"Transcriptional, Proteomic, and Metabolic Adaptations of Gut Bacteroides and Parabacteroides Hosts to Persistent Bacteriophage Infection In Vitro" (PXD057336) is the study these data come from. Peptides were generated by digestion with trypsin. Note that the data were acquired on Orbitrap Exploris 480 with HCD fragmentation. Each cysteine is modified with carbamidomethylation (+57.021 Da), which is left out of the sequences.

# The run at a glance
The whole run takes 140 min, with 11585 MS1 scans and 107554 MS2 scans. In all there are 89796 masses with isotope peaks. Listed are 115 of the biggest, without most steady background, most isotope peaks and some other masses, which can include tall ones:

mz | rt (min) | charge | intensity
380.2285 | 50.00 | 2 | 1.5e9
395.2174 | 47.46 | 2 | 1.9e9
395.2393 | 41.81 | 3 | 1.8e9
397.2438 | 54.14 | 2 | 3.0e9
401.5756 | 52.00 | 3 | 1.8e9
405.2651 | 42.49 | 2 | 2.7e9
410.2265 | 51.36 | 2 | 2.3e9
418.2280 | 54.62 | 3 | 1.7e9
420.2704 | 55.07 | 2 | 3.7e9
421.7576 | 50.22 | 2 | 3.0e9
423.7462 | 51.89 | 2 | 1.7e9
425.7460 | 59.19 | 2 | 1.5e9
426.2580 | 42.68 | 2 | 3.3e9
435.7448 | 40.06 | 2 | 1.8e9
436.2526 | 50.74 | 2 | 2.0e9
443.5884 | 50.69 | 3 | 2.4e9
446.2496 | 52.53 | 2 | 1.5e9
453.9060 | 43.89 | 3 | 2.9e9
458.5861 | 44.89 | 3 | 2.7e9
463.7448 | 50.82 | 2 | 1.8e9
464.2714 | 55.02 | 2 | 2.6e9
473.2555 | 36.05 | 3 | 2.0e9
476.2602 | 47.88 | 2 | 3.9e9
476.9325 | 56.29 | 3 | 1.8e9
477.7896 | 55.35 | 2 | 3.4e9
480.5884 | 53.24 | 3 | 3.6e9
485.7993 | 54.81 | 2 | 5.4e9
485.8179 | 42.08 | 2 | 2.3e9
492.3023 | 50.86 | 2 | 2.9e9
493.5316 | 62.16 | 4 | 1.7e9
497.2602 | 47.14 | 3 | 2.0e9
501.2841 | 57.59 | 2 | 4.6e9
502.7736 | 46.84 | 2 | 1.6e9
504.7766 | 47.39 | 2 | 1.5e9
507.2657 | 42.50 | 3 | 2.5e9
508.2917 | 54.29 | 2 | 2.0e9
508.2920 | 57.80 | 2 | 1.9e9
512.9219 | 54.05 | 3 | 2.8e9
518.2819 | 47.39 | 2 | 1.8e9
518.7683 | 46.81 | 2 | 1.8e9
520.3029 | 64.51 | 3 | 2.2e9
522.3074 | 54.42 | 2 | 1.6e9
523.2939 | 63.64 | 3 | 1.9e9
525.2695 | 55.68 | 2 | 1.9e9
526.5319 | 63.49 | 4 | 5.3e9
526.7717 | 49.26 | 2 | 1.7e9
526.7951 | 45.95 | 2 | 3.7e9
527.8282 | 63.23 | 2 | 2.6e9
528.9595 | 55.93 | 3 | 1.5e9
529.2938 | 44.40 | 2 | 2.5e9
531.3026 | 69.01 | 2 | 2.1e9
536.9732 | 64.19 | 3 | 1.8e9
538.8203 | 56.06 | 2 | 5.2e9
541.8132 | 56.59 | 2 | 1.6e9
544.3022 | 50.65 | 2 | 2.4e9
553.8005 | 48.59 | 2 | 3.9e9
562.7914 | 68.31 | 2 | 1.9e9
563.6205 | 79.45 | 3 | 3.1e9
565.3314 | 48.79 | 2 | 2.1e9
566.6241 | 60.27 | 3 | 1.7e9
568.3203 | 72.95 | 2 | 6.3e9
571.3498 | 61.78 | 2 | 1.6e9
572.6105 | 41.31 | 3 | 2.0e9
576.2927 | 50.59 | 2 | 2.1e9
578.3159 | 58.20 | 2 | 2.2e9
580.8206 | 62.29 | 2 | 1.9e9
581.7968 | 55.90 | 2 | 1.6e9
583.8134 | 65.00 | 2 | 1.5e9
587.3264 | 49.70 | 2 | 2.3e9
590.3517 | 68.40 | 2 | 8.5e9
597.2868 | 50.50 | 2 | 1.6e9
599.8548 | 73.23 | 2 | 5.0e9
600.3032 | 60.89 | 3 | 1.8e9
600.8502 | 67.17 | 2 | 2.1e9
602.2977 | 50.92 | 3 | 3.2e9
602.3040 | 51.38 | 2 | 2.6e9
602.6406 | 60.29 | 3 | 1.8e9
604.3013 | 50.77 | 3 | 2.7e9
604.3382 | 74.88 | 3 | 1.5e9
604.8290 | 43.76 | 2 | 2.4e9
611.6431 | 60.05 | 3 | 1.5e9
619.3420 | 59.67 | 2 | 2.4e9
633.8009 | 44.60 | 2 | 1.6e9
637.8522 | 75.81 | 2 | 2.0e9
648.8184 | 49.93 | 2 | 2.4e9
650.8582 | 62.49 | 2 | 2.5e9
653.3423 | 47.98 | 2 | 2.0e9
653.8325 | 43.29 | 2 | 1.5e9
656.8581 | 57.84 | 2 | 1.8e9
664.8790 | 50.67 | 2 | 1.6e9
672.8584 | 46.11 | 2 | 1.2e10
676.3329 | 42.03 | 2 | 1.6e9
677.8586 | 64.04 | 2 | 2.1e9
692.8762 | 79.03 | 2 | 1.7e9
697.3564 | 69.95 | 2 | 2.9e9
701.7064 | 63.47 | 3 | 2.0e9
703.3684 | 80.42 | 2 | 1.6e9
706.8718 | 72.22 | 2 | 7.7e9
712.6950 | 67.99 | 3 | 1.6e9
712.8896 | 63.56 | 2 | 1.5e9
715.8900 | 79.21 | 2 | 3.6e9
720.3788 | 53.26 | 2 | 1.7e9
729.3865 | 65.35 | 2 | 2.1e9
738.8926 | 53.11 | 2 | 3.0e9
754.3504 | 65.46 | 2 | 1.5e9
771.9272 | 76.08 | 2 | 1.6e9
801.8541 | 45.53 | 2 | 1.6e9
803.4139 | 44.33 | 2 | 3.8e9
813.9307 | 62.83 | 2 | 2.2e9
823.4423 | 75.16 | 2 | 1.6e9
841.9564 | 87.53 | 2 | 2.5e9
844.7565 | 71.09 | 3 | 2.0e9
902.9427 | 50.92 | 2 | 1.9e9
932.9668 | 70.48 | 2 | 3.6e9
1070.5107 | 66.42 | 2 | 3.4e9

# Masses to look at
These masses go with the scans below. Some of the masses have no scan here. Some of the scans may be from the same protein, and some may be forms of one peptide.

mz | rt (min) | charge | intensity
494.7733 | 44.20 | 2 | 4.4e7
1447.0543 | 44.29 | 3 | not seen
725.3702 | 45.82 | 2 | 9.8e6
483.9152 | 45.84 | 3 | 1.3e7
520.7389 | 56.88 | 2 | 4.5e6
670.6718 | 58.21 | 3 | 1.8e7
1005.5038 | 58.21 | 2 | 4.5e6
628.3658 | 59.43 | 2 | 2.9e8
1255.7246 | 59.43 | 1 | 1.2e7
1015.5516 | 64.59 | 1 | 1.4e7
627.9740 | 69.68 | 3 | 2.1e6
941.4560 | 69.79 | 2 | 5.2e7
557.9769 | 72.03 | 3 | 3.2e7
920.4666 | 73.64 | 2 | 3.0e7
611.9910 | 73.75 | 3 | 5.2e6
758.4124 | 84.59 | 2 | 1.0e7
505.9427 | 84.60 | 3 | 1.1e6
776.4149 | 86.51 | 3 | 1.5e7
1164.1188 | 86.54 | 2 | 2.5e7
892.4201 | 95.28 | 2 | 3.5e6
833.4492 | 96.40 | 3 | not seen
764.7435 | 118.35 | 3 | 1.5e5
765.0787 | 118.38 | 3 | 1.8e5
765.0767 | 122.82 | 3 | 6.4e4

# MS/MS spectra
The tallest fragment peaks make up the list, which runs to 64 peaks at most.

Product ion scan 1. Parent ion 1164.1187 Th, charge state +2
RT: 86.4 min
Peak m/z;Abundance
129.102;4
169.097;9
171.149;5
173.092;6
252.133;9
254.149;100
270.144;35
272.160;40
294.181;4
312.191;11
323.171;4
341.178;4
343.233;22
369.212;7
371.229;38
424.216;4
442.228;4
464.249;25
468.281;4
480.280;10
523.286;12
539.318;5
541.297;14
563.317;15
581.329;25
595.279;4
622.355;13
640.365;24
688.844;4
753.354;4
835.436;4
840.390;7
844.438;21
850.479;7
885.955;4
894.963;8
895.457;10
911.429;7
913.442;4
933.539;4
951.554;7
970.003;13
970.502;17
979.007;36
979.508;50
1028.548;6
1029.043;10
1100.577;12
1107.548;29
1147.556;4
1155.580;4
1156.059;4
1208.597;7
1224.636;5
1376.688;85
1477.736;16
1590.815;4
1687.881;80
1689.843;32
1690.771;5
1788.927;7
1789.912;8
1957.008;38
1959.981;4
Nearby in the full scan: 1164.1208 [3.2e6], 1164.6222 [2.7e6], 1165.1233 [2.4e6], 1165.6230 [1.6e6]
Ion assignments: y1-18 129.102; internal-PA 169.097; b2 173.092; internal-PAT-18 252.133; b3-18 254.149; internal-PAT 270.144; b3 272.160; internal-TPL-18 294.181; internal-TPL 312.191; a4 343.233; internal-VPAT 369.212; b4 371.229; y4 464.249; b5 468.281; internal-PATPL 480.280; b6 539.318; internal-PATPLT 581.329; b7-18 622.355; b7 640.365; y14(2+) 688.844; y7 753.354; y17-18(2+) 835.436; y8 840.390; y17(2+) 844.438; y18-18(2+) 885.955; y18(2+) 894.963; y18(2+)+i 895.457; y9 911.429; b10-18 933.539; b10 951.554; y20-18(2+) 970.003; y20-17(2+) 970.502; y20(2+) 979.007; y20(2+)+i 979.508; y21(2+) 1028.548; y21(2+)+i 1029.043; y11 1107.548; y12 1208.597; y14 1376.688; y15 1477.736; y16 1590.815; y17 1687.881; y18 1788.927; y20 1957.008
Best candidate: ATVVPATPLTPATPVASGTMPGYK (99%)
From: DUF4468 domain-containing protein (EAJ06_05180, A0A4Q5HJ39, Bacteroides intestinalis)

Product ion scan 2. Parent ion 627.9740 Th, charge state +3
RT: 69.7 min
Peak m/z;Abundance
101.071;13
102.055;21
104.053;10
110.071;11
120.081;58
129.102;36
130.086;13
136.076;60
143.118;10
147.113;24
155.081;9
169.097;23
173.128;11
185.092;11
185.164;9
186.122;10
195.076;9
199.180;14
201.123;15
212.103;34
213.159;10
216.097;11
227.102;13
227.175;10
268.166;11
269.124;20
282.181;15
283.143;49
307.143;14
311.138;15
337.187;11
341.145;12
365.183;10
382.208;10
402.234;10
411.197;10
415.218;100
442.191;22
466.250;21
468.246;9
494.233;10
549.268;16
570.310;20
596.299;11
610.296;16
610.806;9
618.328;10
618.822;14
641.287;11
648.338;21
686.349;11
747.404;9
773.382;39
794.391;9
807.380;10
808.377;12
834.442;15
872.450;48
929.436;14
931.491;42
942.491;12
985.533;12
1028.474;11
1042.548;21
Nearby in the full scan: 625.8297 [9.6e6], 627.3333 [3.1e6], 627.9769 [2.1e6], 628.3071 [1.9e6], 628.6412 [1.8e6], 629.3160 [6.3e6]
Ion assignments: imm(Q) 101.071; imm(E) 102.055; imm(F) 120.081; y1-18 129.102; y1-17 130.086; imm(Y) 136.076; y1 147.113; a2 283.143; y2 307.143; b2 311.138; internal-PANQ 411.197; y8(2+) 466.250; y4 549.268; internal-PANQTE 641.287; y5 648.338; y6 747.404; y7 834.442; y8 931.491
Best candidate: FYPANQTEPSVVLECK (99%)
From: DUF4468 domain-containing protein (EAJ06_05180, A0A4Q5HJ39, Bacteroides intestinalis)
Probable co-eluting peptide: NPGIVSAFSYAK, charge 2, m/z 627.33; its peaks: b2 212.103; b3 269.124; b4 382.208; y4 468.246; y6 686.349; y7 773.382; y8 872.450; y9 985.533; y10 1042.548

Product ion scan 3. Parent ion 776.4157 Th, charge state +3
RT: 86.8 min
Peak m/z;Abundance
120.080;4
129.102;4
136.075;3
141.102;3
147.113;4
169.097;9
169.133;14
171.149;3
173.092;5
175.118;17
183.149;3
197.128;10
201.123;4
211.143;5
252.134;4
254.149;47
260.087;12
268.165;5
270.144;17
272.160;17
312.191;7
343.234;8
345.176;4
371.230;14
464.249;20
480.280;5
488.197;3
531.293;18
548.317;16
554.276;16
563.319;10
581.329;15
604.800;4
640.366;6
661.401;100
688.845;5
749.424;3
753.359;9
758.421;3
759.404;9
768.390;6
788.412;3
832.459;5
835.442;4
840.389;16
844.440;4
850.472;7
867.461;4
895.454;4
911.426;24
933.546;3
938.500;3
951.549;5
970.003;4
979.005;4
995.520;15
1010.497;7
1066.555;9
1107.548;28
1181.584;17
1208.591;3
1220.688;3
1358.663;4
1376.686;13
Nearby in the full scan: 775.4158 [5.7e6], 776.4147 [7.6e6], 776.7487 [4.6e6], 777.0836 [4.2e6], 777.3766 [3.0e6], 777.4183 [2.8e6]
The same neutral mass as scan 1, in a different charge state and at about the same time. The peaks in common include that scan's y8, y9, y11, y12, y14, y14(2+), y17(2+) and y20(2+).
Ion assignments: y1-18 129.102; imm(Y) 136.075; internal-PA-28 141.102; y1 147.113; internal-PA 169.097; internal-VP-28 169.133; b2 173.092; internal-PL-28 183.149; internal-VP 197.128; internal-TV 201.123; internal-PL 211.143; internal-PAT-18 252.134; b3-18 254.149; internal-VPA 268.165; internal-PAT 270.144; b3 272.160; internal-TPL 312.191; a4 343.234; b4 371.230; y4 464.249; internal-PATPL 480.280; y11(2+) 554.276; internal-PATPLT 581.329; y12(2+) 604.800; b7 640.366; y14(2+) 688.845; y7 753.359; y8 840.389; y17(2+) 844.440; y9 911.426; b10-18 933.546; b10 951.549; y20-18(2+) 970.003; y20(2+) 979.005; y10 1010.497; y11 1107.548; y12 1208.591; b13 1220.688; y14-18 1358.663; y14 1376.686
Best candidate: ATVVPATPLTPATPVASGTMPGYK (99%)
From: DUF4468 domain-containing protein (EAJ06_05180, A0A4Q5HJ39, Bacteroides intestinalis)
Probable co-eluting peptide: SGDIDAGAVTFIMEK, charge 2, m/z 777.38; its peaks: b3 260.087; b5 488.197; y6 768.390; y7 867.461; y8 938.500; y9 995.520; y10 1066.555; y11 1181.584

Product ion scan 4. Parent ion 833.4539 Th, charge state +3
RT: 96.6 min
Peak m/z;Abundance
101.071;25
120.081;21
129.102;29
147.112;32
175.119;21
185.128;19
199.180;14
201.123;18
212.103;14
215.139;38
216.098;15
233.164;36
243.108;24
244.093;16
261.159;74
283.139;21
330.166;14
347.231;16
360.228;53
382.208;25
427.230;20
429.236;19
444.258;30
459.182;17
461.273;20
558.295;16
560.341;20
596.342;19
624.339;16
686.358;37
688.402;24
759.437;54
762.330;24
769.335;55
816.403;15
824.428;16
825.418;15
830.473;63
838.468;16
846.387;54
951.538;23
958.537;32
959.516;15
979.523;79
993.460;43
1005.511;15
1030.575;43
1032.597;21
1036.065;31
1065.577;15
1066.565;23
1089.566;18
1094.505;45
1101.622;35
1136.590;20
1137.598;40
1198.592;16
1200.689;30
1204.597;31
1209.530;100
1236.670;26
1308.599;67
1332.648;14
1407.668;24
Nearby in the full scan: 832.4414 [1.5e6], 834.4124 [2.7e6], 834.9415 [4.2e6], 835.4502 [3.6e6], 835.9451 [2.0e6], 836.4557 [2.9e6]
Ion assignments: no ion series assigned
Best candidate: no reliable match
Seems to contain ions of: LFVVDTFCGANPATR, charge 2, m/z 834.41; its peaks: y1 175.119; b2 261.159; b3 360.228; y4 444.258; y5 558.295; y7 686.358; y8 846.387; y9 993.460; y10 1094.505; y11 1209.530; y12 1308.599; y13 1407.668

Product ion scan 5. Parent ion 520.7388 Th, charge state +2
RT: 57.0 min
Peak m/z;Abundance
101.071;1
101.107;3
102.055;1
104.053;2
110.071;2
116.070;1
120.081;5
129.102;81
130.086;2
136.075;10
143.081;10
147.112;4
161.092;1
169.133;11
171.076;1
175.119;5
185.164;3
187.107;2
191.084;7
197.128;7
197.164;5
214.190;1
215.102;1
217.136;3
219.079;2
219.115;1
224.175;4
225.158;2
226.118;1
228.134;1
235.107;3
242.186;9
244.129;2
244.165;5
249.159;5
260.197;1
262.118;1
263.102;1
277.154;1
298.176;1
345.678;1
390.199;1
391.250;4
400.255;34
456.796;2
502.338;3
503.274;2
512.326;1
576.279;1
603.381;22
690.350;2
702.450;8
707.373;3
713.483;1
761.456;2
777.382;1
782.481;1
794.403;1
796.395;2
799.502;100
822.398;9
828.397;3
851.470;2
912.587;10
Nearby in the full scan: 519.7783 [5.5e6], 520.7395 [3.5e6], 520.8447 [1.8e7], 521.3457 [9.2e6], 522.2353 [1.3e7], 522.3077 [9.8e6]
Ion assignments: imm(K) 101.107; imm(E) 102.055; imm(M) 104.053; imm(F) 120.081; y1-18 129.102; y1-17 130.086; y1 147.112; a2 191.084; b2 219.079; y6-17(2+) 345.678; y3 390.199; y6-17 690.350; y6 707.373; y7 822.398
Best candidate: SMDGFLNEK (90%)
From: Uncharacterized protein (BILFYP9_04650, A0A6N2XEP0, Bacteroides intestinalis)

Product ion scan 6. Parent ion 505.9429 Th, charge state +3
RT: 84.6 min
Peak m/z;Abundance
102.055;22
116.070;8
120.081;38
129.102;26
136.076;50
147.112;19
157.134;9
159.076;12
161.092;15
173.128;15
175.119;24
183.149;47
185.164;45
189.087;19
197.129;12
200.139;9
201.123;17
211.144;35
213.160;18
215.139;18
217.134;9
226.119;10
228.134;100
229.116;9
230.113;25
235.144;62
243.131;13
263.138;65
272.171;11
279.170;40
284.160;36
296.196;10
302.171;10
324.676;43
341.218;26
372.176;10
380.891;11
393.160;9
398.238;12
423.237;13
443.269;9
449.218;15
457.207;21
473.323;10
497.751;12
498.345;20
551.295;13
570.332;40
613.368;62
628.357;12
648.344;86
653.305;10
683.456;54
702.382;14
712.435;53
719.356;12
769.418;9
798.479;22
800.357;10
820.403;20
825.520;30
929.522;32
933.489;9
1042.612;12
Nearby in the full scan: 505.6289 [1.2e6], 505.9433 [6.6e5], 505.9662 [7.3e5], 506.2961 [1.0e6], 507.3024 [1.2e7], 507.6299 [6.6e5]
Ion assignments: imm(E) 102.055; imm(F) 120.081; a2 157.134; y1 175.119; y5(2+) 324.676; b4 398.238; y3 423.237; y4 551.295; y5 648.344; b7 769.418
Best candidate: IANVLEEVPQTFR (98%)
From: Glycosyltransferase family 2 protein (DW712_07820, A0A414LEL6, Bacteroides intestinalis)
Probable co-eluting peptide: VYIPLMDPIAVKR, charge 3, m/z 505.63; its peaks: b2 263.138; y6 683.456; y7 798.479; y8 929.522; y9 1042.612

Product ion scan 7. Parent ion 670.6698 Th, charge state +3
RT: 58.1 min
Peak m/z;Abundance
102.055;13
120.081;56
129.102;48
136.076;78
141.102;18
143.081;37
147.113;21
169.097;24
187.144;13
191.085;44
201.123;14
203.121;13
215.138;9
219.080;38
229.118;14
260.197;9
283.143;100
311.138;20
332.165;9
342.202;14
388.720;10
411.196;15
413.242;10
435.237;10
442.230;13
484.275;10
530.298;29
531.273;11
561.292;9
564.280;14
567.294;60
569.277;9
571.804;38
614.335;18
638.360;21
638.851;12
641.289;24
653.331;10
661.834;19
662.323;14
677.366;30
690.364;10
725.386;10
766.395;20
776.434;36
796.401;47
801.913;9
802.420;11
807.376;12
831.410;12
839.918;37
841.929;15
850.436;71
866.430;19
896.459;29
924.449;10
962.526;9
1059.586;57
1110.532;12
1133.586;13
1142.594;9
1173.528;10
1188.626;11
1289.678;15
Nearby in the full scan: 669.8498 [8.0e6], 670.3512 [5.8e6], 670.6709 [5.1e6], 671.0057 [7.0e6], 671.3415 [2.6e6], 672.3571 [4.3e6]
Compared with scan 2, the neutral mass is about 128.09 Da heavier. Recurring here: that scan's b2 and y1. Shifted by that mass: scan 2's y2 to 435.237 (y3 here), y4 to 677.366 (y5 here), y5 to 776.434 (y6 here), y7 to 962.526 (y8 here), y8 to 1059.586 (y9 here).
Ion assignments: imm(E) 102.055; imm(F) 120.081; y1-18 129.102; imm(Y) 136.076; internal-PA-28 141.102; y1 147.113; internal-PA 169.097; a2 283.143; b2 311.138; internal-VLE 342.202; y6(2+) 388.720; internal-PANQ 411.196; y3 435.237; y9(2+) 530.298; y4 564.280; y15(3+) 567.294; internal-PANQTE 641.289; y5 677.366; y13(2+) 766.395; y6 776.434; y14(2+) 801.913; y14(2+)+i 802.420; y15-17(2+) 841.929; y15(2+) 850.436; y8 962.526; y9 1059.586; y10 1188.626; y11 1289.678
Best candidate: FYPANQTEPSVVLECKK (99%)
From: DUF4468 domain-containing protein (EAJ06_05180, A0A4Q5HJ39, Bacteroides intestinalis)

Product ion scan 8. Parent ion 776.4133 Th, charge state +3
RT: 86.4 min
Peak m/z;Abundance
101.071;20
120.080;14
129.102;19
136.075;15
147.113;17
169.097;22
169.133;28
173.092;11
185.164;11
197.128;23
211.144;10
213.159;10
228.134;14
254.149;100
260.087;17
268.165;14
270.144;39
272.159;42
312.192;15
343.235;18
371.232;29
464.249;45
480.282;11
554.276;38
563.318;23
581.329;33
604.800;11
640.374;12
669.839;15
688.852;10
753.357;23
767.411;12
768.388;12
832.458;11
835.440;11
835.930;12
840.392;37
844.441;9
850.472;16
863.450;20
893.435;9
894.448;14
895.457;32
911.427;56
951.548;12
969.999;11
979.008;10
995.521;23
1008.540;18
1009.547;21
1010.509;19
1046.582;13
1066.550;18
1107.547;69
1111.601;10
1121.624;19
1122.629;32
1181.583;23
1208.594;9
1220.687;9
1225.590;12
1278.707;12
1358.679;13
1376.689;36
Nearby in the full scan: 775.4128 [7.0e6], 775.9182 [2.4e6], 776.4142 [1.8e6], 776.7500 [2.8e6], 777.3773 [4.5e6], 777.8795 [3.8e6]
Same neutral mass as scan 1, in a different charge state and at about the same time. Recurring here: scan 1's y8, y9, y11, y12, y14, y14(2+), y17(2+) and y20(2+).
Ion assignments: y1-18 129.102; imm(Y) 136.075; y1 147.113; internal-PA 169.097; internal-VP-28 169.133; b2 173.092; internal-VP 197.128; internal-PL 211.144; b3-18 254.149; internal-VPA 268.165; internal-PAT 270.144; b3 272.159; internal-TPL 312.192; a4 343.235; b4 371.232; y4 464.249; internal-PATPL 480.282; y11(2+) 554.276; internal-PATPLT 581.329; y12(2+) 604.800; y14(2+) 688.852; y7 753.357; y17-18(2+) 835.440; y17-17(2+) 835.930; y8 840.392; y17(2+) 844.441; y9 911.427; b10 951.548; y20-18(2+) 969.999; y20(2+) 979.008; y11 1107.547; y12 1208.594; b13 1220.687; y14-18 1358.679; y14 1376.689
Best candidate: ATVVPATPLTPATPVASGTMPGYK (99%)
From: DUF4468 domain-containing protein (EAJ06_05180, A0A4Q5HJ39, Bacteroides intestinalis)

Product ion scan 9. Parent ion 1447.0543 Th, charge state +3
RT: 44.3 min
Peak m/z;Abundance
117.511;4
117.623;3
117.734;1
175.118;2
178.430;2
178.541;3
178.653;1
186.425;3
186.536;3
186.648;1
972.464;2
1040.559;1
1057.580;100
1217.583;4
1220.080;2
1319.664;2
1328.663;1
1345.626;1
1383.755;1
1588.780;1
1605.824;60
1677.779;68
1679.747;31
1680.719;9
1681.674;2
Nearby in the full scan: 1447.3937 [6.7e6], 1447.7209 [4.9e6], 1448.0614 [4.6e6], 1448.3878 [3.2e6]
Ion assignments: no ion series assigned
Best candidate: no reliable match

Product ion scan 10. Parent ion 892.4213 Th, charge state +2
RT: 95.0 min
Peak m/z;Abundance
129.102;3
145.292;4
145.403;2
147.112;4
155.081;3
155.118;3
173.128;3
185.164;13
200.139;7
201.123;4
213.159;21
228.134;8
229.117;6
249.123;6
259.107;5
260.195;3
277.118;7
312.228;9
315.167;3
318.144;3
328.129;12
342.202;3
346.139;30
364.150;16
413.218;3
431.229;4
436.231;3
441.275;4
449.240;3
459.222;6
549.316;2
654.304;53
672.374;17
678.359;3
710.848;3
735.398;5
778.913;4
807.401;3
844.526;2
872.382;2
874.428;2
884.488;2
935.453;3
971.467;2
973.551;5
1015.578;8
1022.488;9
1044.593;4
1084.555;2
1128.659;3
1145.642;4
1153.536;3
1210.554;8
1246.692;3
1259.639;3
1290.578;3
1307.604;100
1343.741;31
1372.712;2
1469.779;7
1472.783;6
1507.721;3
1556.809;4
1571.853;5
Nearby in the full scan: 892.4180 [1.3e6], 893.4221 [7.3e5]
Ion assignments: internal-PG 155.081; internal-SI-28 173.128; internal-SI 201.123; a2 249.123; b2-18 259.107; b2 277.118; b3-18 346.139; b3 364.150; y3 436.231; b4-18 459.222; y4 549.316; y11(2+) 654.304; y5 678.359; y12(2+) 710.848; y6 807.401; y7 935.453; y8 1022.488; y9 1153.536; y10 1210.554; y11-17 1290.578; y11 1307.604; y13 1507.721
Best candidate: EFSIPGMSQEEIFNR (99%)
From: DUF4468 domain-containing protein (EAJ06_05180, A0A4Q5HJ39, Bacteroides intestinalis)
Probable co-eluting peptide: VIVEPTTAEETLQILK, charge 2, m/z 892.50; its peaks: y1 147.112; b2 213.159; y2 260.195; b3 312.228; y8 973.551; y9 1044.593; y10 1145.642; y11 1246.692; y12 1343.741; y13 1472.783; y14 1571.853

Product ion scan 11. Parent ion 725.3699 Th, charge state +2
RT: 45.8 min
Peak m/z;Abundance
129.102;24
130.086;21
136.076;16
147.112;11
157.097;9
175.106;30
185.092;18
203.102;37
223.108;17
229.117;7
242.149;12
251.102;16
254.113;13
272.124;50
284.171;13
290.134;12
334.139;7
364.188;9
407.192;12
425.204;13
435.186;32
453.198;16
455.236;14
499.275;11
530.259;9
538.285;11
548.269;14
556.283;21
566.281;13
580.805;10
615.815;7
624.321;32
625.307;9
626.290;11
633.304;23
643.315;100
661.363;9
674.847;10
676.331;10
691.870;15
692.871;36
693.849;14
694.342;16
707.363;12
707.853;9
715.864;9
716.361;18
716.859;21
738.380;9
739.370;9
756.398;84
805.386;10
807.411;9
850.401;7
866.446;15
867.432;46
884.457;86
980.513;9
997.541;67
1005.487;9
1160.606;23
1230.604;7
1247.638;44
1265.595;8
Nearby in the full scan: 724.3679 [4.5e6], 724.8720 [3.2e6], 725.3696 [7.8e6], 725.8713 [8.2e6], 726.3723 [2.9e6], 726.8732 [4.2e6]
Ion assignments: y1-18 129.102; y1-17 130.086; imm(Y) 136.076; y1 147.112; a2 175.106; b2-18 185.092; b2 203.102; internal-SY-28 223.108; internal-LQ 242.149; internal-SY 251.102; b3-18 272.124; y2 284.171; b3 290.134; internal-SYL 364.188; a4 425.204; b4-18 435.186; b4 453.198; y4 455.236; y9(2+) 499.275; a5 538.285; b5-18 548.269; y5 556.283; b5 566.281; y10(2+) 580.805; y11(2+) 624.321; y6-18 625.307; y6-17 626.290; y6 643.315; y12(2+) 674.847; b6-18 676.331; b6 694.342; p-18(2+) 716.361; p-17(2+) 716.859; y7-17 739.370; y7 756.398; y8-18 866.446; y8-17 867.432; y8 884.457; y9-17 980.513; y9 997.541; y10 1160.606; y11-17 1230.604; y11 1247.638
Best candidate: TTSYLQISTGNHK (95%)
From: Glycosyltransferase family 2 protein (DW712_07820, A0A414LEL6, Bacteroides intestinalis)

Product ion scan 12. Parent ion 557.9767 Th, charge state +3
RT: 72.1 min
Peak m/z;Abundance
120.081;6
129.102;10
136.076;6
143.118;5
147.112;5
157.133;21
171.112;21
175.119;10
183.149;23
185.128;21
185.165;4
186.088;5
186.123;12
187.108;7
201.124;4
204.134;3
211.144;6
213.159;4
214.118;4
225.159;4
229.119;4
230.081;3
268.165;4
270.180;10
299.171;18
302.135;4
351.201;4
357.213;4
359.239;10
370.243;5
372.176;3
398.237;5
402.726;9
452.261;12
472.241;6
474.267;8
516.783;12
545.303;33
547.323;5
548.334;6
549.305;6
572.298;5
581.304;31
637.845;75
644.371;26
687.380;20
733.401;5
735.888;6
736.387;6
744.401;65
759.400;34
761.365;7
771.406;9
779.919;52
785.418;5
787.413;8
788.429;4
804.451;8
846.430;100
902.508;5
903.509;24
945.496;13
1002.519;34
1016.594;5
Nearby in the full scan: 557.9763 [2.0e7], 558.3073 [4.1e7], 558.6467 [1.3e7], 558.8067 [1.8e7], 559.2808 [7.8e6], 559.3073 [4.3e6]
Against scan 6, the neutral mass is about 156.10 Da heavier. The peaks in common include scan 6's b4 and y1. Shifted by that mass, divided by the ion's charge: scan 6's y5 to 804.451 (y6 here), y5(2+) to 402.726 (y6(2+) here).
Ion assignments: imm(F) 120.081; a2 157.133; y1 175.119; b2 185.128; internal-VL-28 185.165; internal-AN 186.088; internal-NV-28 186.123; internal-EV-28 201.124; internal-VL 213.159; internal-NV 214.118; internal-EV 229.119; b3 299.171; a4 370.243; internal-LEE 372.176; b4 398.237; y6(2+) 402.726; y7(2+) 452.261; y8(2+) 516.783; y9-18(2+) 572.298; y9(2+) 581.304; y10(2+) 637.845; y11(2+) 687.380; y12-17(2+) 735.888; y12-17(2+)+i 736.387; y12(2+) 744.401; y13-17(2+) 771.406; y13(2+) 779.919; y6-17 787.413; y6 804.451; y7 903.509
Best candidate: IANVLEEVPQTFRR (99%)
From: Glycosyltransferase family 2 protein (DW712_07820, A0A414LEL6, Bacteroides intestinalis)
Probable co-eluting peptide: LGVSDVADAIR, charge 2, m/z 558.30; its peaks: b2 171.112; b3 270.180; b4 357.213; y3 359.239; b5 472.241; y4 474.267; y5 545.303; y6 644.371; y7 759.400; y8 846.430; y9 945.496; y10 1002.519

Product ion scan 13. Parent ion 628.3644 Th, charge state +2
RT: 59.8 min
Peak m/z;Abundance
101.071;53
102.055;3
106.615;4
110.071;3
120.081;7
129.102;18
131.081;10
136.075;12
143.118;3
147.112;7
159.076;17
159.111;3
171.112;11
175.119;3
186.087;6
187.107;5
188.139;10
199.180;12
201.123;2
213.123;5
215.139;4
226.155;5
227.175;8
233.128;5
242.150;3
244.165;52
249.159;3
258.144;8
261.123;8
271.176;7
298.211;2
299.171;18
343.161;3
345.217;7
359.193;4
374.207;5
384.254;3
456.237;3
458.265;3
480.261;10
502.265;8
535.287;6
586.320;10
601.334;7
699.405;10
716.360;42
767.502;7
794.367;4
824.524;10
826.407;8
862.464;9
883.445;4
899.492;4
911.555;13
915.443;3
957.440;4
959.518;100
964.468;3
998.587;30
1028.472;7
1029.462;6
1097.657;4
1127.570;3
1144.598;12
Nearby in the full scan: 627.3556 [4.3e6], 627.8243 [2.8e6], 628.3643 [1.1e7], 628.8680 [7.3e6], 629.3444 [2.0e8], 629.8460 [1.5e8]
Ion assignments: y1-18 129.102; a2 131.081; y1 147.112; b2 159.076; y2-18 226.155; y2 244.165; b3 258.144; y3 345.217; y7(2+) 384.254; y7 767.502; y8 824.524; y9 911.555; y10 998.587; y11 1097.657
Best candidate: SAVSSGPIVITPK (99%)
From: DUF4468 domain-containing protein (EAJ06_05180, A0A4Q5HJ39, Bacteroides intestinalis)
Probable co-eluting peptide: IGQPYIQVDPK, charge 2, m/z 629.34; its peaks: b2 171.112; b3 299.171; y3 359.193; y5 586.320; y6 699.405; y7 862.464; b8 899.492; y8 959.518; y10 1144.598

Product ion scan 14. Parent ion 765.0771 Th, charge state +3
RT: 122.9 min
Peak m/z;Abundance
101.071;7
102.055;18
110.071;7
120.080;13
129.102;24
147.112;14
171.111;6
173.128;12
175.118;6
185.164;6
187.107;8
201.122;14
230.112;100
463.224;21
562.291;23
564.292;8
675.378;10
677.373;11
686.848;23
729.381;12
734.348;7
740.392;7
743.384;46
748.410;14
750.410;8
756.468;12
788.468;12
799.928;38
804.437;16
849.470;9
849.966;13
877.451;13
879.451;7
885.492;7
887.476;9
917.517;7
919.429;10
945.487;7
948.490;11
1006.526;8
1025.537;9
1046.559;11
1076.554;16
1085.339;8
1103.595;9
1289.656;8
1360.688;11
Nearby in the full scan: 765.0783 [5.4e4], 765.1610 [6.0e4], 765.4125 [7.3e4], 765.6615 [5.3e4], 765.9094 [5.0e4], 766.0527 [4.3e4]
Ion assignments: imm(E) 102.055; imm(F) 120.080; y1-18 129.102; y1 147.112; y2-17 201.122; y6 564.292; y7 677.373; y8 748.410; b7 804.437; y9 877.451; b8 919.429; y10 948.490; y12 1076.554; b10 1103.595
Best candidate: KTVNFVDDLALGAAEALSASTAK selected as M+1 (90%)
From: DUF4468 domain-containing protein (EAJ06_05180, A0A4Q5HJ39, Bacteroides intestinalis)

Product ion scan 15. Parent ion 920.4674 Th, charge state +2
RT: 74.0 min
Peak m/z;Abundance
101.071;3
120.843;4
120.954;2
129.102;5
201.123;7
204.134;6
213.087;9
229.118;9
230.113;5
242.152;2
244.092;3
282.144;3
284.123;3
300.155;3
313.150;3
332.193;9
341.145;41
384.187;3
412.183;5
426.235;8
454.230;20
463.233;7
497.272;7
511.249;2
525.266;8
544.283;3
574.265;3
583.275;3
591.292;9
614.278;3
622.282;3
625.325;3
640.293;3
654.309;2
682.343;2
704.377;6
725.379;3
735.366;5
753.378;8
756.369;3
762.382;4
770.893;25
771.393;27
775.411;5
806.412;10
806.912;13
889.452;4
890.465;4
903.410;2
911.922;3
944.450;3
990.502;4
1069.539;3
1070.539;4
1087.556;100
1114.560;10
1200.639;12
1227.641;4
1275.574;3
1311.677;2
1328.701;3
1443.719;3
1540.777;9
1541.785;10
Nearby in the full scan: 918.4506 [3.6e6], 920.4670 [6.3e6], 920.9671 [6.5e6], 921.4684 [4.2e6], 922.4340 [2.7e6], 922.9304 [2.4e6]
Ion assignments: imm(Q) 101.071; y1-18 129.102; a2 201.123; y2 204.134; internal-PD 213.087; b2 229.118; internal-QL 242.152; internal-DQ 244.092; b3-18 282.144; internal-APD 284.123; b3 300.155; internal-PTN 313.150; y4 332.193; internal-PDQ 341.145; internal-PTNA 384.187; internal-APDQ 412.183; internal-LPTN 426.235; internal-PDQL 454.230; y5 463.233; internal-PTNAI 497.272; y11(2+) 544.283; y6-17 574.265; y6 591.292; b6-18 622.282; b6 640.293; y7 704.377; a7 725.379; b7-18 735.366; b7 753.378; y15-17(2+) 762.382; y15(2+) 770.893; y15(2+)+i 771.393; y8 775.411; y16(2+) 806.412; y16(2+)+i 806.912; y9 889.452; y10 990.502; y11-18 1069.539; y11 1087.556; y12 1200.639; y13-17 1311.677; y13 1328.701; y14 1443.719; y15 1540.777; y15+i 1541.785
Best candidate: EVAPDQLPTNAIQMGAGK (99%)
From: DUF4468 domain-containing protein (EAJ06_05180, A0A4Q5HJ39, Bacteroides intestinalis)

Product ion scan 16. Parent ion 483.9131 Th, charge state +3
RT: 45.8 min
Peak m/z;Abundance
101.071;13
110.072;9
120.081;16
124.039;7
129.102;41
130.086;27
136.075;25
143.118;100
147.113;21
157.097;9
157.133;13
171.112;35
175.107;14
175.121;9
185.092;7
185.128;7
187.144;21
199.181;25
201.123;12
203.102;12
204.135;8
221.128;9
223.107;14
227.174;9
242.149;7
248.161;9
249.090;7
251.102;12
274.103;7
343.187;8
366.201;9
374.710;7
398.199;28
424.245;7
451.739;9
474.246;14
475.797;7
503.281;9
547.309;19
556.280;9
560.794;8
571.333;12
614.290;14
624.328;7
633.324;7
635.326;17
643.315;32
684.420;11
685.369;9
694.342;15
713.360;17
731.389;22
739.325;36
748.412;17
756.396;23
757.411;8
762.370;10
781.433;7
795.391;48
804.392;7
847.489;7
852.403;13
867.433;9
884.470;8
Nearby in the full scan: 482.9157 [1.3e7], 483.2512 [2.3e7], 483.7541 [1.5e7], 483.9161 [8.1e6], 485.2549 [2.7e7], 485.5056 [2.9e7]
Same neutral mass as scan 11, at another charge and at about the same time. The peaks in common include that scan's b2, b6, y1, y5, y6, y7, y8 and y11(2+).
Ion assignments: imm(Q) 101.071; imm(H) 110.072; y1-18 129.102; y1-17 130.086; imm(Y) 136.075; y1 147.113; a2 175.107; b2-18 185.092; b2 203.102; y5 556.280; y11(2+) 624.328; y6 643.315; b6 694.342; y7 756.396; y8-17 867.433; y8 884.470
Best candidate: TTSYLQISTGNHK (95%)
From: Glycosyltransferase family 2 protein (DW712_07820, A0A414LEL6, Bacteroides intestinalis)
Probable co-eluting peptide: VNDREVVDGTVIAM(+15.99)NKR, charge 4, m/z 483.75; its peaks: b5 614.290; y5 635.326; b6 713.360; y6 748.412

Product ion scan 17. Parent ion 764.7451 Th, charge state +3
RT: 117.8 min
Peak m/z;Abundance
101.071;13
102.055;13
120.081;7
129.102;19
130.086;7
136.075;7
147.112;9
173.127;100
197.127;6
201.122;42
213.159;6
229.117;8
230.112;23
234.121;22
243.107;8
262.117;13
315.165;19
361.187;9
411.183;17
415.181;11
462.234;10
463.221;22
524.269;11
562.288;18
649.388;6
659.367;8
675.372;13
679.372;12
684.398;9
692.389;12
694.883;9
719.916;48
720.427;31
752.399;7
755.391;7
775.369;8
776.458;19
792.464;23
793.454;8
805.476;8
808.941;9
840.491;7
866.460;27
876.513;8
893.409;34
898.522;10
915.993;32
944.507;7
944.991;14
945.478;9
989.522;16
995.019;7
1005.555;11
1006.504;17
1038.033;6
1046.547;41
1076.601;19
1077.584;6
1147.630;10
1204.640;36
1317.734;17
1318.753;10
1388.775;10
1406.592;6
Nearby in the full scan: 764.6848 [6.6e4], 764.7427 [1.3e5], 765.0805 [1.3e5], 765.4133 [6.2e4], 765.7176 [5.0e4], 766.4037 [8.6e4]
Ion assignments: imm(E) 102.055; imm(F) 120.081; y1-18 129.102; y1-17 130.086; y1 147.112; a2 173.127; b2 201.122; internal-DL 229.117; internal-NF 262.117; b3 315.165; internal-VNF 361.187; internal-DDLA 415.181; b4 462.234; y14(2+) 659.367; y7-17 675.372; y7 692.389; y15(2+) 694.883; y8 805.476; y17(2+) 808.941; y18(2+) 866.460; y9 876.513; y19(2+) 915.993; y20(2+) 989.522; y10 1005.555; y21-17(2+) 1038.033; y21(2+) 1046.547; y11 1076.601; y12 1147.630; y13 1204.640; y14 1317.734; y15 1388.775
Best candidate: TVNFVDDLALGAAEALSASTAKK (90%)
From: DUF4468 domain-containing protein (EAJ06_05180, A0A4Q5HJ39, Bacteroides intestinalis)

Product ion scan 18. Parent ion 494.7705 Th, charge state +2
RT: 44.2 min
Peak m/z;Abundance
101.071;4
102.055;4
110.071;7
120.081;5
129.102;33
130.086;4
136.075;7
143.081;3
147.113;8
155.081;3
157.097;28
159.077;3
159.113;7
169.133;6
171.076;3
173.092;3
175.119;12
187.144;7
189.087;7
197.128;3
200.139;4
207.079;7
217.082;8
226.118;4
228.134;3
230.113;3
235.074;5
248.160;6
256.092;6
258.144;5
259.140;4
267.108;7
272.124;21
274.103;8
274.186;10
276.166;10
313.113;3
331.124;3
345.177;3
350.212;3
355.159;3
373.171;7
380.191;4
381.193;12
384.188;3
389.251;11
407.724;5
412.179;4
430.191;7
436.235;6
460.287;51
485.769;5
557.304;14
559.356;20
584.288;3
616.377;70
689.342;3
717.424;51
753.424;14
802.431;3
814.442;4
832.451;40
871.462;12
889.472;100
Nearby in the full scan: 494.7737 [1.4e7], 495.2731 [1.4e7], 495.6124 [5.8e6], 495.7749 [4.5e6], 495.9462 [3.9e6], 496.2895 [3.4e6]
Ion assignments: a2 129.102; b2 157.097; internal-TG 159.077; y1 175.119; internal-DT-28 189.087; internal-DT 217.082; internal-GVA 228.134; internal-GDT-18 256.092; internal-TGV 258.144; y2-17 259.140; b3 272.124; internal-GDT 274.103; y2 276.166; internal-GDTG 331.124; a4 345.177; y7-18(2+) 350.212; b4-18 355.159; b4 373.171; y3 389.251; y8-18(2+) 407.724; b5-18 412.179; b5 430.191; y9-18(2+) 436.235; y4 460.287; p-18(2+) 485.769; y5 559.356; y6 616.377; y7 717.424; y8 832.451; y9-18 871.462; y9 889.472
Best candidate: VGDTGVAITR (90%)
From: Uncharacterized protein (BILFYP9_04650, A0A6N2XEP0, Bacteroides intestinalis)

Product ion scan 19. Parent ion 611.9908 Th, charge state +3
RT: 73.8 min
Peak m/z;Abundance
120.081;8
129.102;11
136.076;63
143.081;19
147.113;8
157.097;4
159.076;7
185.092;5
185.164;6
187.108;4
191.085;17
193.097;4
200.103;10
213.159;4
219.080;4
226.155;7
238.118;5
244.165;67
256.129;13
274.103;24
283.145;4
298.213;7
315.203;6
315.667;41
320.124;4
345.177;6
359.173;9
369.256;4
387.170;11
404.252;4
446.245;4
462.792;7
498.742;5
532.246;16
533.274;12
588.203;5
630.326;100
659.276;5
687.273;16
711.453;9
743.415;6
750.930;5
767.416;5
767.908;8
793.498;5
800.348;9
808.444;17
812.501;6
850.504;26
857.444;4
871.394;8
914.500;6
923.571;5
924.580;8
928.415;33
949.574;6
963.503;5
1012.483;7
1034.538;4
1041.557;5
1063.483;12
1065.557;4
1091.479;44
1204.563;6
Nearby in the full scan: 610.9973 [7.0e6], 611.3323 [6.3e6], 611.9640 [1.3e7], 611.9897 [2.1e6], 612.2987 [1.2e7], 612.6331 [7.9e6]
Ion assignments: imm(F) 120.081; a2 191.085; b2 219.080; y6 711.453; y13(2+) 750.930; y14(2+) 808.444; y7 812.501; y8-17 923.571
Best candidate: SMDGFLNEKTPIIVNR (90%)
From: Uncharacterized protein (BILFYP9_04650, A0A6N2XEP0, Bacteroides intestinalis)
Probable co-eluting peptide: YGDDHVIAGYIPSAMPK, charge 3, m/z 611.96; its peaks: y1 147.113; y2 244.165; y4 446.245; y5 533.274; b5 588.203; y6 630.326; b6 687.273; y7 743.415; b8 871.394; b9 928.415; y9 963.503; y10 1034.538; b10 1091.479; b11 1204.563

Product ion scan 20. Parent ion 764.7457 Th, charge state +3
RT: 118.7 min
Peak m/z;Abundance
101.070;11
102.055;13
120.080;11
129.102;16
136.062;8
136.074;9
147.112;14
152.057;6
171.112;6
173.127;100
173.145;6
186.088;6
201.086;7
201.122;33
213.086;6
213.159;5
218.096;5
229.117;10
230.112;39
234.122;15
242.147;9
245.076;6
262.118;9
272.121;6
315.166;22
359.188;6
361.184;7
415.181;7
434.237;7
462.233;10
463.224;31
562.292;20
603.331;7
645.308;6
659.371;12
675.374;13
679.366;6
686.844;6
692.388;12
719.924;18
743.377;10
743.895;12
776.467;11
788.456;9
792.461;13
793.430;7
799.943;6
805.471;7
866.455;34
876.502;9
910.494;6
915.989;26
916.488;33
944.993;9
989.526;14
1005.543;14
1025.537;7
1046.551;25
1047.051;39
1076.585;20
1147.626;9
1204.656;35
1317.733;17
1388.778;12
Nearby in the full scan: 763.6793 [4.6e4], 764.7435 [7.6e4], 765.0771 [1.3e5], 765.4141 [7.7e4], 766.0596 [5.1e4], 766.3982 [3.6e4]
Same precursor as scan 17. The peaks in common include scan 17's y13, y14, y14(2+), y15, y18(2+), y19(2+), y20(2+) and y21(2+).
Ion assignments: imm(E) 102.055; imm(F) 120.080; y1-18 129.102; y1 147.112; internal-LG 171.112; a2 173.127; internal-AE 201.086; b2 201.122; internal-DL 229.117; internal-NF-28 234.122; internal-ALG 242.147; internal-NF 262.118; internal-AAE 272.121; b3 315.166; internal-LSAS 359.188; internal-VNF 361.184; internal-DDLA 415.181; a4 434.237; b4 462.233; y14(2+) 659.371; y7-17 675.374; y7 692.388; y8-17 788.456; y17-18(2+) 799.943; y8 805.471; y18(2+) 866.455; y9 876.502; y19(2+) 915.989; y19(2+)+i 916.488; y20(2+) 989.526; y10 1005.543; y21(2+) 1046.551; y21(2+)+i 1047.051; y11 1076.585; y12 1147.626; y13 1204.656; y14 1317.733; y15 1388.778
Best candidate: TVNFVDDLALGAAEALSASTAKK (90%)
From: DUF4468 domain-containing protein (EAJ06_05180, A0A4Q5HJ39, Bacteroides intestinalis)

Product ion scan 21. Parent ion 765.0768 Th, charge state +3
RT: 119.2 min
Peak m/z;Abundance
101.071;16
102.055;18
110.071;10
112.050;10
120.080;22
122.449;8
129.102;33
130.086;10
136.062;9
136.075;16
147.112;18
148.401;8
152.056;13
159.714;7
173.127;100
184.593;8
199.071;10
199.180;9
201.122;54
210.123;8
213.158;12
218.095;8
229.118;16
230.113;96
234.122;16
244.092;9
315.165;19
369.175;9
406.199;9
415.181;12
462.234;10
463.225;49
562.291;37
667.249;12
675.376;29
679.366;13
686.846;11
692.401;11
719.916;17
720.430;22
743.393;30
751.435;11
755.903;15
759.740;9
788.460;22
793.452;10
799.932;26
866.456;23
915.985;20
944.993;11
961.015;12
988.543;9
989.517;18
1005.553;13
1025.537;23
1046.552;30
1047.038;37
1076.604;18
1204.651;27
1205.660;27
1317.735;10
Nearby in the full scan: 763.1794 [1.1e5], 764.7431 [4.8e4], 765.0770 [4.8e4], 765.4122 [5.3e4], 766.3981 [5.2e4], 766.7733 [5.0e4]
Ion assignments: imm(E) 102.055; imm(F) 120.080; y1-18 129.102; y1-17 130.086; y1 147.112; a2 173.127; b2 201.122; internal-DL 229.118; b3 315.165; internal-DDLA 415.181; b4 462.234; y7-17 675.376; y7 692.401; y16(2+) 751.435; y8-17 788.460; y17-18(2+) 799.932; y18(2+) 866.456; y19(2+) 915.985; y10-17 988.543; y20(2+) 989.517; y10 1005.553; y21(2+) 1046.552; y11 1076.604; y13 1204.651; y13+i 1205.660; y14 1317.735
Best candidate: TVNFVDDLALGAAEALSASTAKK selected as M+1 (90%)
From: DUF4468 domain-containing protein (EAJ06_05180, A0A4Q5HJ39, Bacteroides intestinalis)

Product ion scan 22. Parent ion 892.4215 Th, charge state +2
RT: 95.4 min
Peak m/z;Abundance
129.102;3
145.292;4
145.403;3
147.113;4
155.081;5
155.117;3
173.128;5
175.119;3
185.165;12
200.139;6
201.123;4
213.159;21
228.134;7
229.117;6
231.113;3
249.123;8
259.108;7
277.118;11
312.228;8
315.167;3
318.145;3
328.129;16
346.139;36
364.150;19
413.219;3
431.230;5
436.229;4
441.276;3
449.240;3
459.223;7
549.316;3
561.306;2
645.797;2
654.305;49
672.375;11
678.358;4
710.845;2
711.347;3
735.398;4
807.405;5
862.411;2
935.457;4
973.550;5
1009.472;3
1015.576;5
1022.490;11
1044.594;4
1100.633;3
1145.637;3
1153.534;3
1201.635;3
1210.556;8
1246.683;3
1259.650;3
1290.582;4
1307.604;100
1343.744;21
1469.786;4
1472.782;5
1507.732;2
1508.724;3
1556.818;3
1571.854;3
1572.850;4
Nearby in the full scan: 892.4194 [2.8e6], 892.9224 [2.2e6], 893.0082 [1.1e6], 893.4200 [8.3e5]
The same precursor as scan 10 and at about the same time. Recurring here: scan 10's y7, y8, y9, y10, y11, y11(2+), y12(2+) and y13.
Ion assignments: internal-PG 155.081; internal-SI-28 173.128; y1 175.119; internal-SI 201.123; a2 249.123; b2-18 259.108; b2 277.118; b3-18 346.139; b3 364.150; y3 436.229; b4-18 459.223; y4 549.316; y11-17(2+) 645.797; y11(2+) 654.305; y5 678.358; y12(2+) 710.845; y12(2+)+i 711.347; y6 807.405; y7 935.457; y8 1022.490; y9 1153.534; y10 1210.556; y11-17 1290.582; y11 1307.604; y13 1507.732; y13+i 1508.724
Best candidate: EFSIPGMSQEEIFNR (99%)
From: DUF4468 domain-containing protein (EAJ06_05180, A0A4Q5HJ39, Bacteroides intestinalis)
Probable co-eluting peptide: VIVEPTTAEETLQILK, charge 2, m/z 892.51; its peaks: y1 147.113; b2 213.159; b3 312.228; y8 973.550; y9 1044.594; y10 1145.637; y11 1246.683; y12 1343.744; y13 1472.782; y14 1571.854

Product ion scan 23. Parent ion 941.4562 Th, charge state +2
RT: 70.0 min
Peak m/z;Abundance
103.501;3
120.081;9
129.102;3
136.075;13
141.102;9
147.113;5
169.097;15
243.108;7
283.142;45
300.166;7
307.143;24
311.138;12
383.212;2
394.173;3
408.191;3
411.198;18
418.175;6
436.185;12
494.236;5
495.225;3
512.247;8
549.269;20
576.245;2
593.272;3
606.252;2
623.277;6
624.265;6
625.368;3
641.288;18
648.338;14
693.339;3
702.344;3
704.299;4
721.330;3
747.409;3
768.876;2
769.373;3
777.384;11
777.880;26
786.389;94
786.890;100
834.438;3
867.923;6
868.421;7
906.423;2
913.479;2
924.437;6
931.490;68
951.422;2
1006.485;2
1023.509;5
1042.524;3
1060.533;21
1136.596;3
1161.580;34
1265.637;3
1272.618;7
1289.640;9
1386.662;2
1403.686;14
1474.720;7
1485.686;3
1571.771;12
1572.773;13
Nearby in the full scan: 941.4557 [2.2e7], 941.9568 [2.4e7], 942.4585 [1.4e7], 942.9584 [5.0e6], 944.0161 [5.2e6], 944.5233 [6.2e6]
Same neutral mass as scan 2, at another charge and at about the same time. The peaks in common include scan 2's b2, y1, y2, y4, y5, y6, y7 and y8.
Ion assignments: imm(F) 120.081; y1-18 129.102; imm(Y) 136.075; internal-PA-28 141.102; y1 147.113; internal-PA 169.097; internal-NQ 243.108; a2 283.142; y2 307.143; b2 311.138; b3 408.191; internal-PANQ 411.198; y3-18 418.175; y3 436.185; internal-PANQT 512.247; y4 549.269; b5-17 576.245; b5 593.272; internal-PANQTE 641.288; y5 648.338; y12-18(2+) 693.339; y12(2+) 702.344; b6-17 704.299; b6 721.330; y6 747.409; y14-18(2+) 777.384; y14-17(2+) 777.880; y14(2+) 786.389; y14(2+)+i 786.890; y7 834.438; y15(2+) 867.923; y15(2+)+i 868.421; y8-18 913.479; y8 931.490; b8 951.422; y9-18 1042.524; y9 1060.533; y10 1161.580; y11-17 1272.618; y11 1289.640; y12-17 1386.662; y12 1403.686; y13 1474.720; y14 1571.771; y14+i 1572.773
Best candidate: FYPANQTEPSVVLECK (99%)
From: DUF4468 domain-containing protein (EAJ06_05180, A0A4Q5HJ39, Bacteroides intestinalis)

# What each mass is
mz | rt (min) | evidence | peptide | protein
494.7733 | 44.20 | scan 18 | VGDTGVAITR | Uncharacterized protein (A0A6N2XEP0)
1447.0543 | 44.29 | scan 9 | not assigned | -
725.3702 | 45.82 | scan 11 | TTSYLQISTGNHK | Glycosyltransferase family 2 protein (A0A414LEL6)
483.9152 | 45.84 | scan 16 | TTSYLQISTGNHK | Glycosyltransferase family 2 protein (A0A414LEL6)
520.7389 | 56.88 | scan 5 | SMDGFLNEK | Uncharacterized protein (A0A6N2XEP0)
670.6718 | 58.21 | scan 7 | FYPANQTEPSVVLECKK | DUF4468 domain-containing protein (A0A4Q5HJ39)
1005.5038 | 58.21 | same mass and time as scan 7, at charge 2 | FYPANQTEPSVVLECKK | DUF4468 domain-containing protein (A0A4Q5HJ39)
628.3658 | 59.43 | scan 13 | SAVSSGPIVITPK | DUF4468 domain-containing protein (A0A4Q5HJ39)
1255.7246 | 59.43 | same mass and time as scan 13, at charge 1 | SAVSSGPIVITPK | DUF4468 domain-containing protein (A0A4Q5HJ39)
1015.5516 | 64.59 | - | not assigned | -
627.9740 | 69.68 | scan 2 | FYPANQTEPSVVLECK | DUF4468 domain-containing protein (A0A4Q5HJ39)
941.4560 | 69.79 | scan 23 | FYPANQTEPSVVLECK | DUF4468 domain-containing protein (A0A4Q5HJ39)
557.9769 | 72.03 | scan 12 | IANVLEEVPQTFRR | Glycosyltransferase family 2 protein (A0A414LEL6)
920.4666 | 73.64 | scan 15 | EVAPDQLPTNAIQMGAGK | DUF4468 domain-containing protein (A0A4Q5HJ39)
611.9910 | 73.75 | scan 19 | SMDGFLNEKTPIIVNR | Uncharacterized protein (A0A6N2XEP0)
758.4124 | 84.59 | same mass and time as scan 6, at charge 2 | IANVLEEVPQTFR | Glycosyltransferase family 2 protein (A0A414LEL6)
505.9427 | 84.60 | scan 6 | IANVLEEVPQTFR | Glycosyltransferase family 2 protein (A0A414LEL6)
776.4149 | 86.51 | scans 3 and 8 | ATVVPATPLTPATPVASGTMPGYK | DUF4468 domain-containing protein (A0A4Q5HJ39)
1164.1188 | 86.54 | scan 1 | ATVVPATPLTPATPVASGTMPGYK | DUF4468 domain-containing protein (A0A4Q5HJ39)
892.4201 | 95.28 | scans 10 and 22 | EFSIPGMSQEEIFNR | DUF4468 domain-containing protein (A0A4Q5HJ39)
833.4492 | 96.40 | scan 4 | not assigned | -
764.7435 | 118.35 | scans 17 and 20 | TVNFVDDLALGAAEALSASTAKK | DUF4468 domain-containing protein (A0A4Q5HJ39)
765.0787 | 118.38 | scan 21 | TVNFVDDLALGAAEALSASTAKK selected as M+1 | DUF4468 domain-containing protein (A0A4Q5HJ39)
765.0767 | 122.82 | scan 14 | KTVNFVDDLALGAAEALSASTAK selected as M+1 | DUF4468 domain-containing protein (A0A4Q5HJ39)

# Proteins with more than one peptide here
- Scans 1, 2, 3, 7, 8, 10, 13, 14, 15, 17, 20, 21, 22 and 23: 8 peptides of DUF4468 domain-containing protein (EAJ06_05180, A0A4Q5HJ39, Bacteroides intestinalis). These scans cover residues 52-66, 176-199, 214-226, 240-281 and 336-352 of its 376 residues.
- Scans 5, 18 and 19: 3 peptides of Uncharacterized protein (BILFYP9_04650, A0A6N2XEP0, Bacteroides intestinalis). These scans cover residues 101-110 and 128-143 of its 156 residues.
- Scans 6, 11, 12 and 16: 3 peptides of Glycosyltransferase family 2 protein (DW712_07820, A0A414LEL6, Bacteroides intestinalis). These scans cover residues 9-22 and 194-206 of its 305 residues.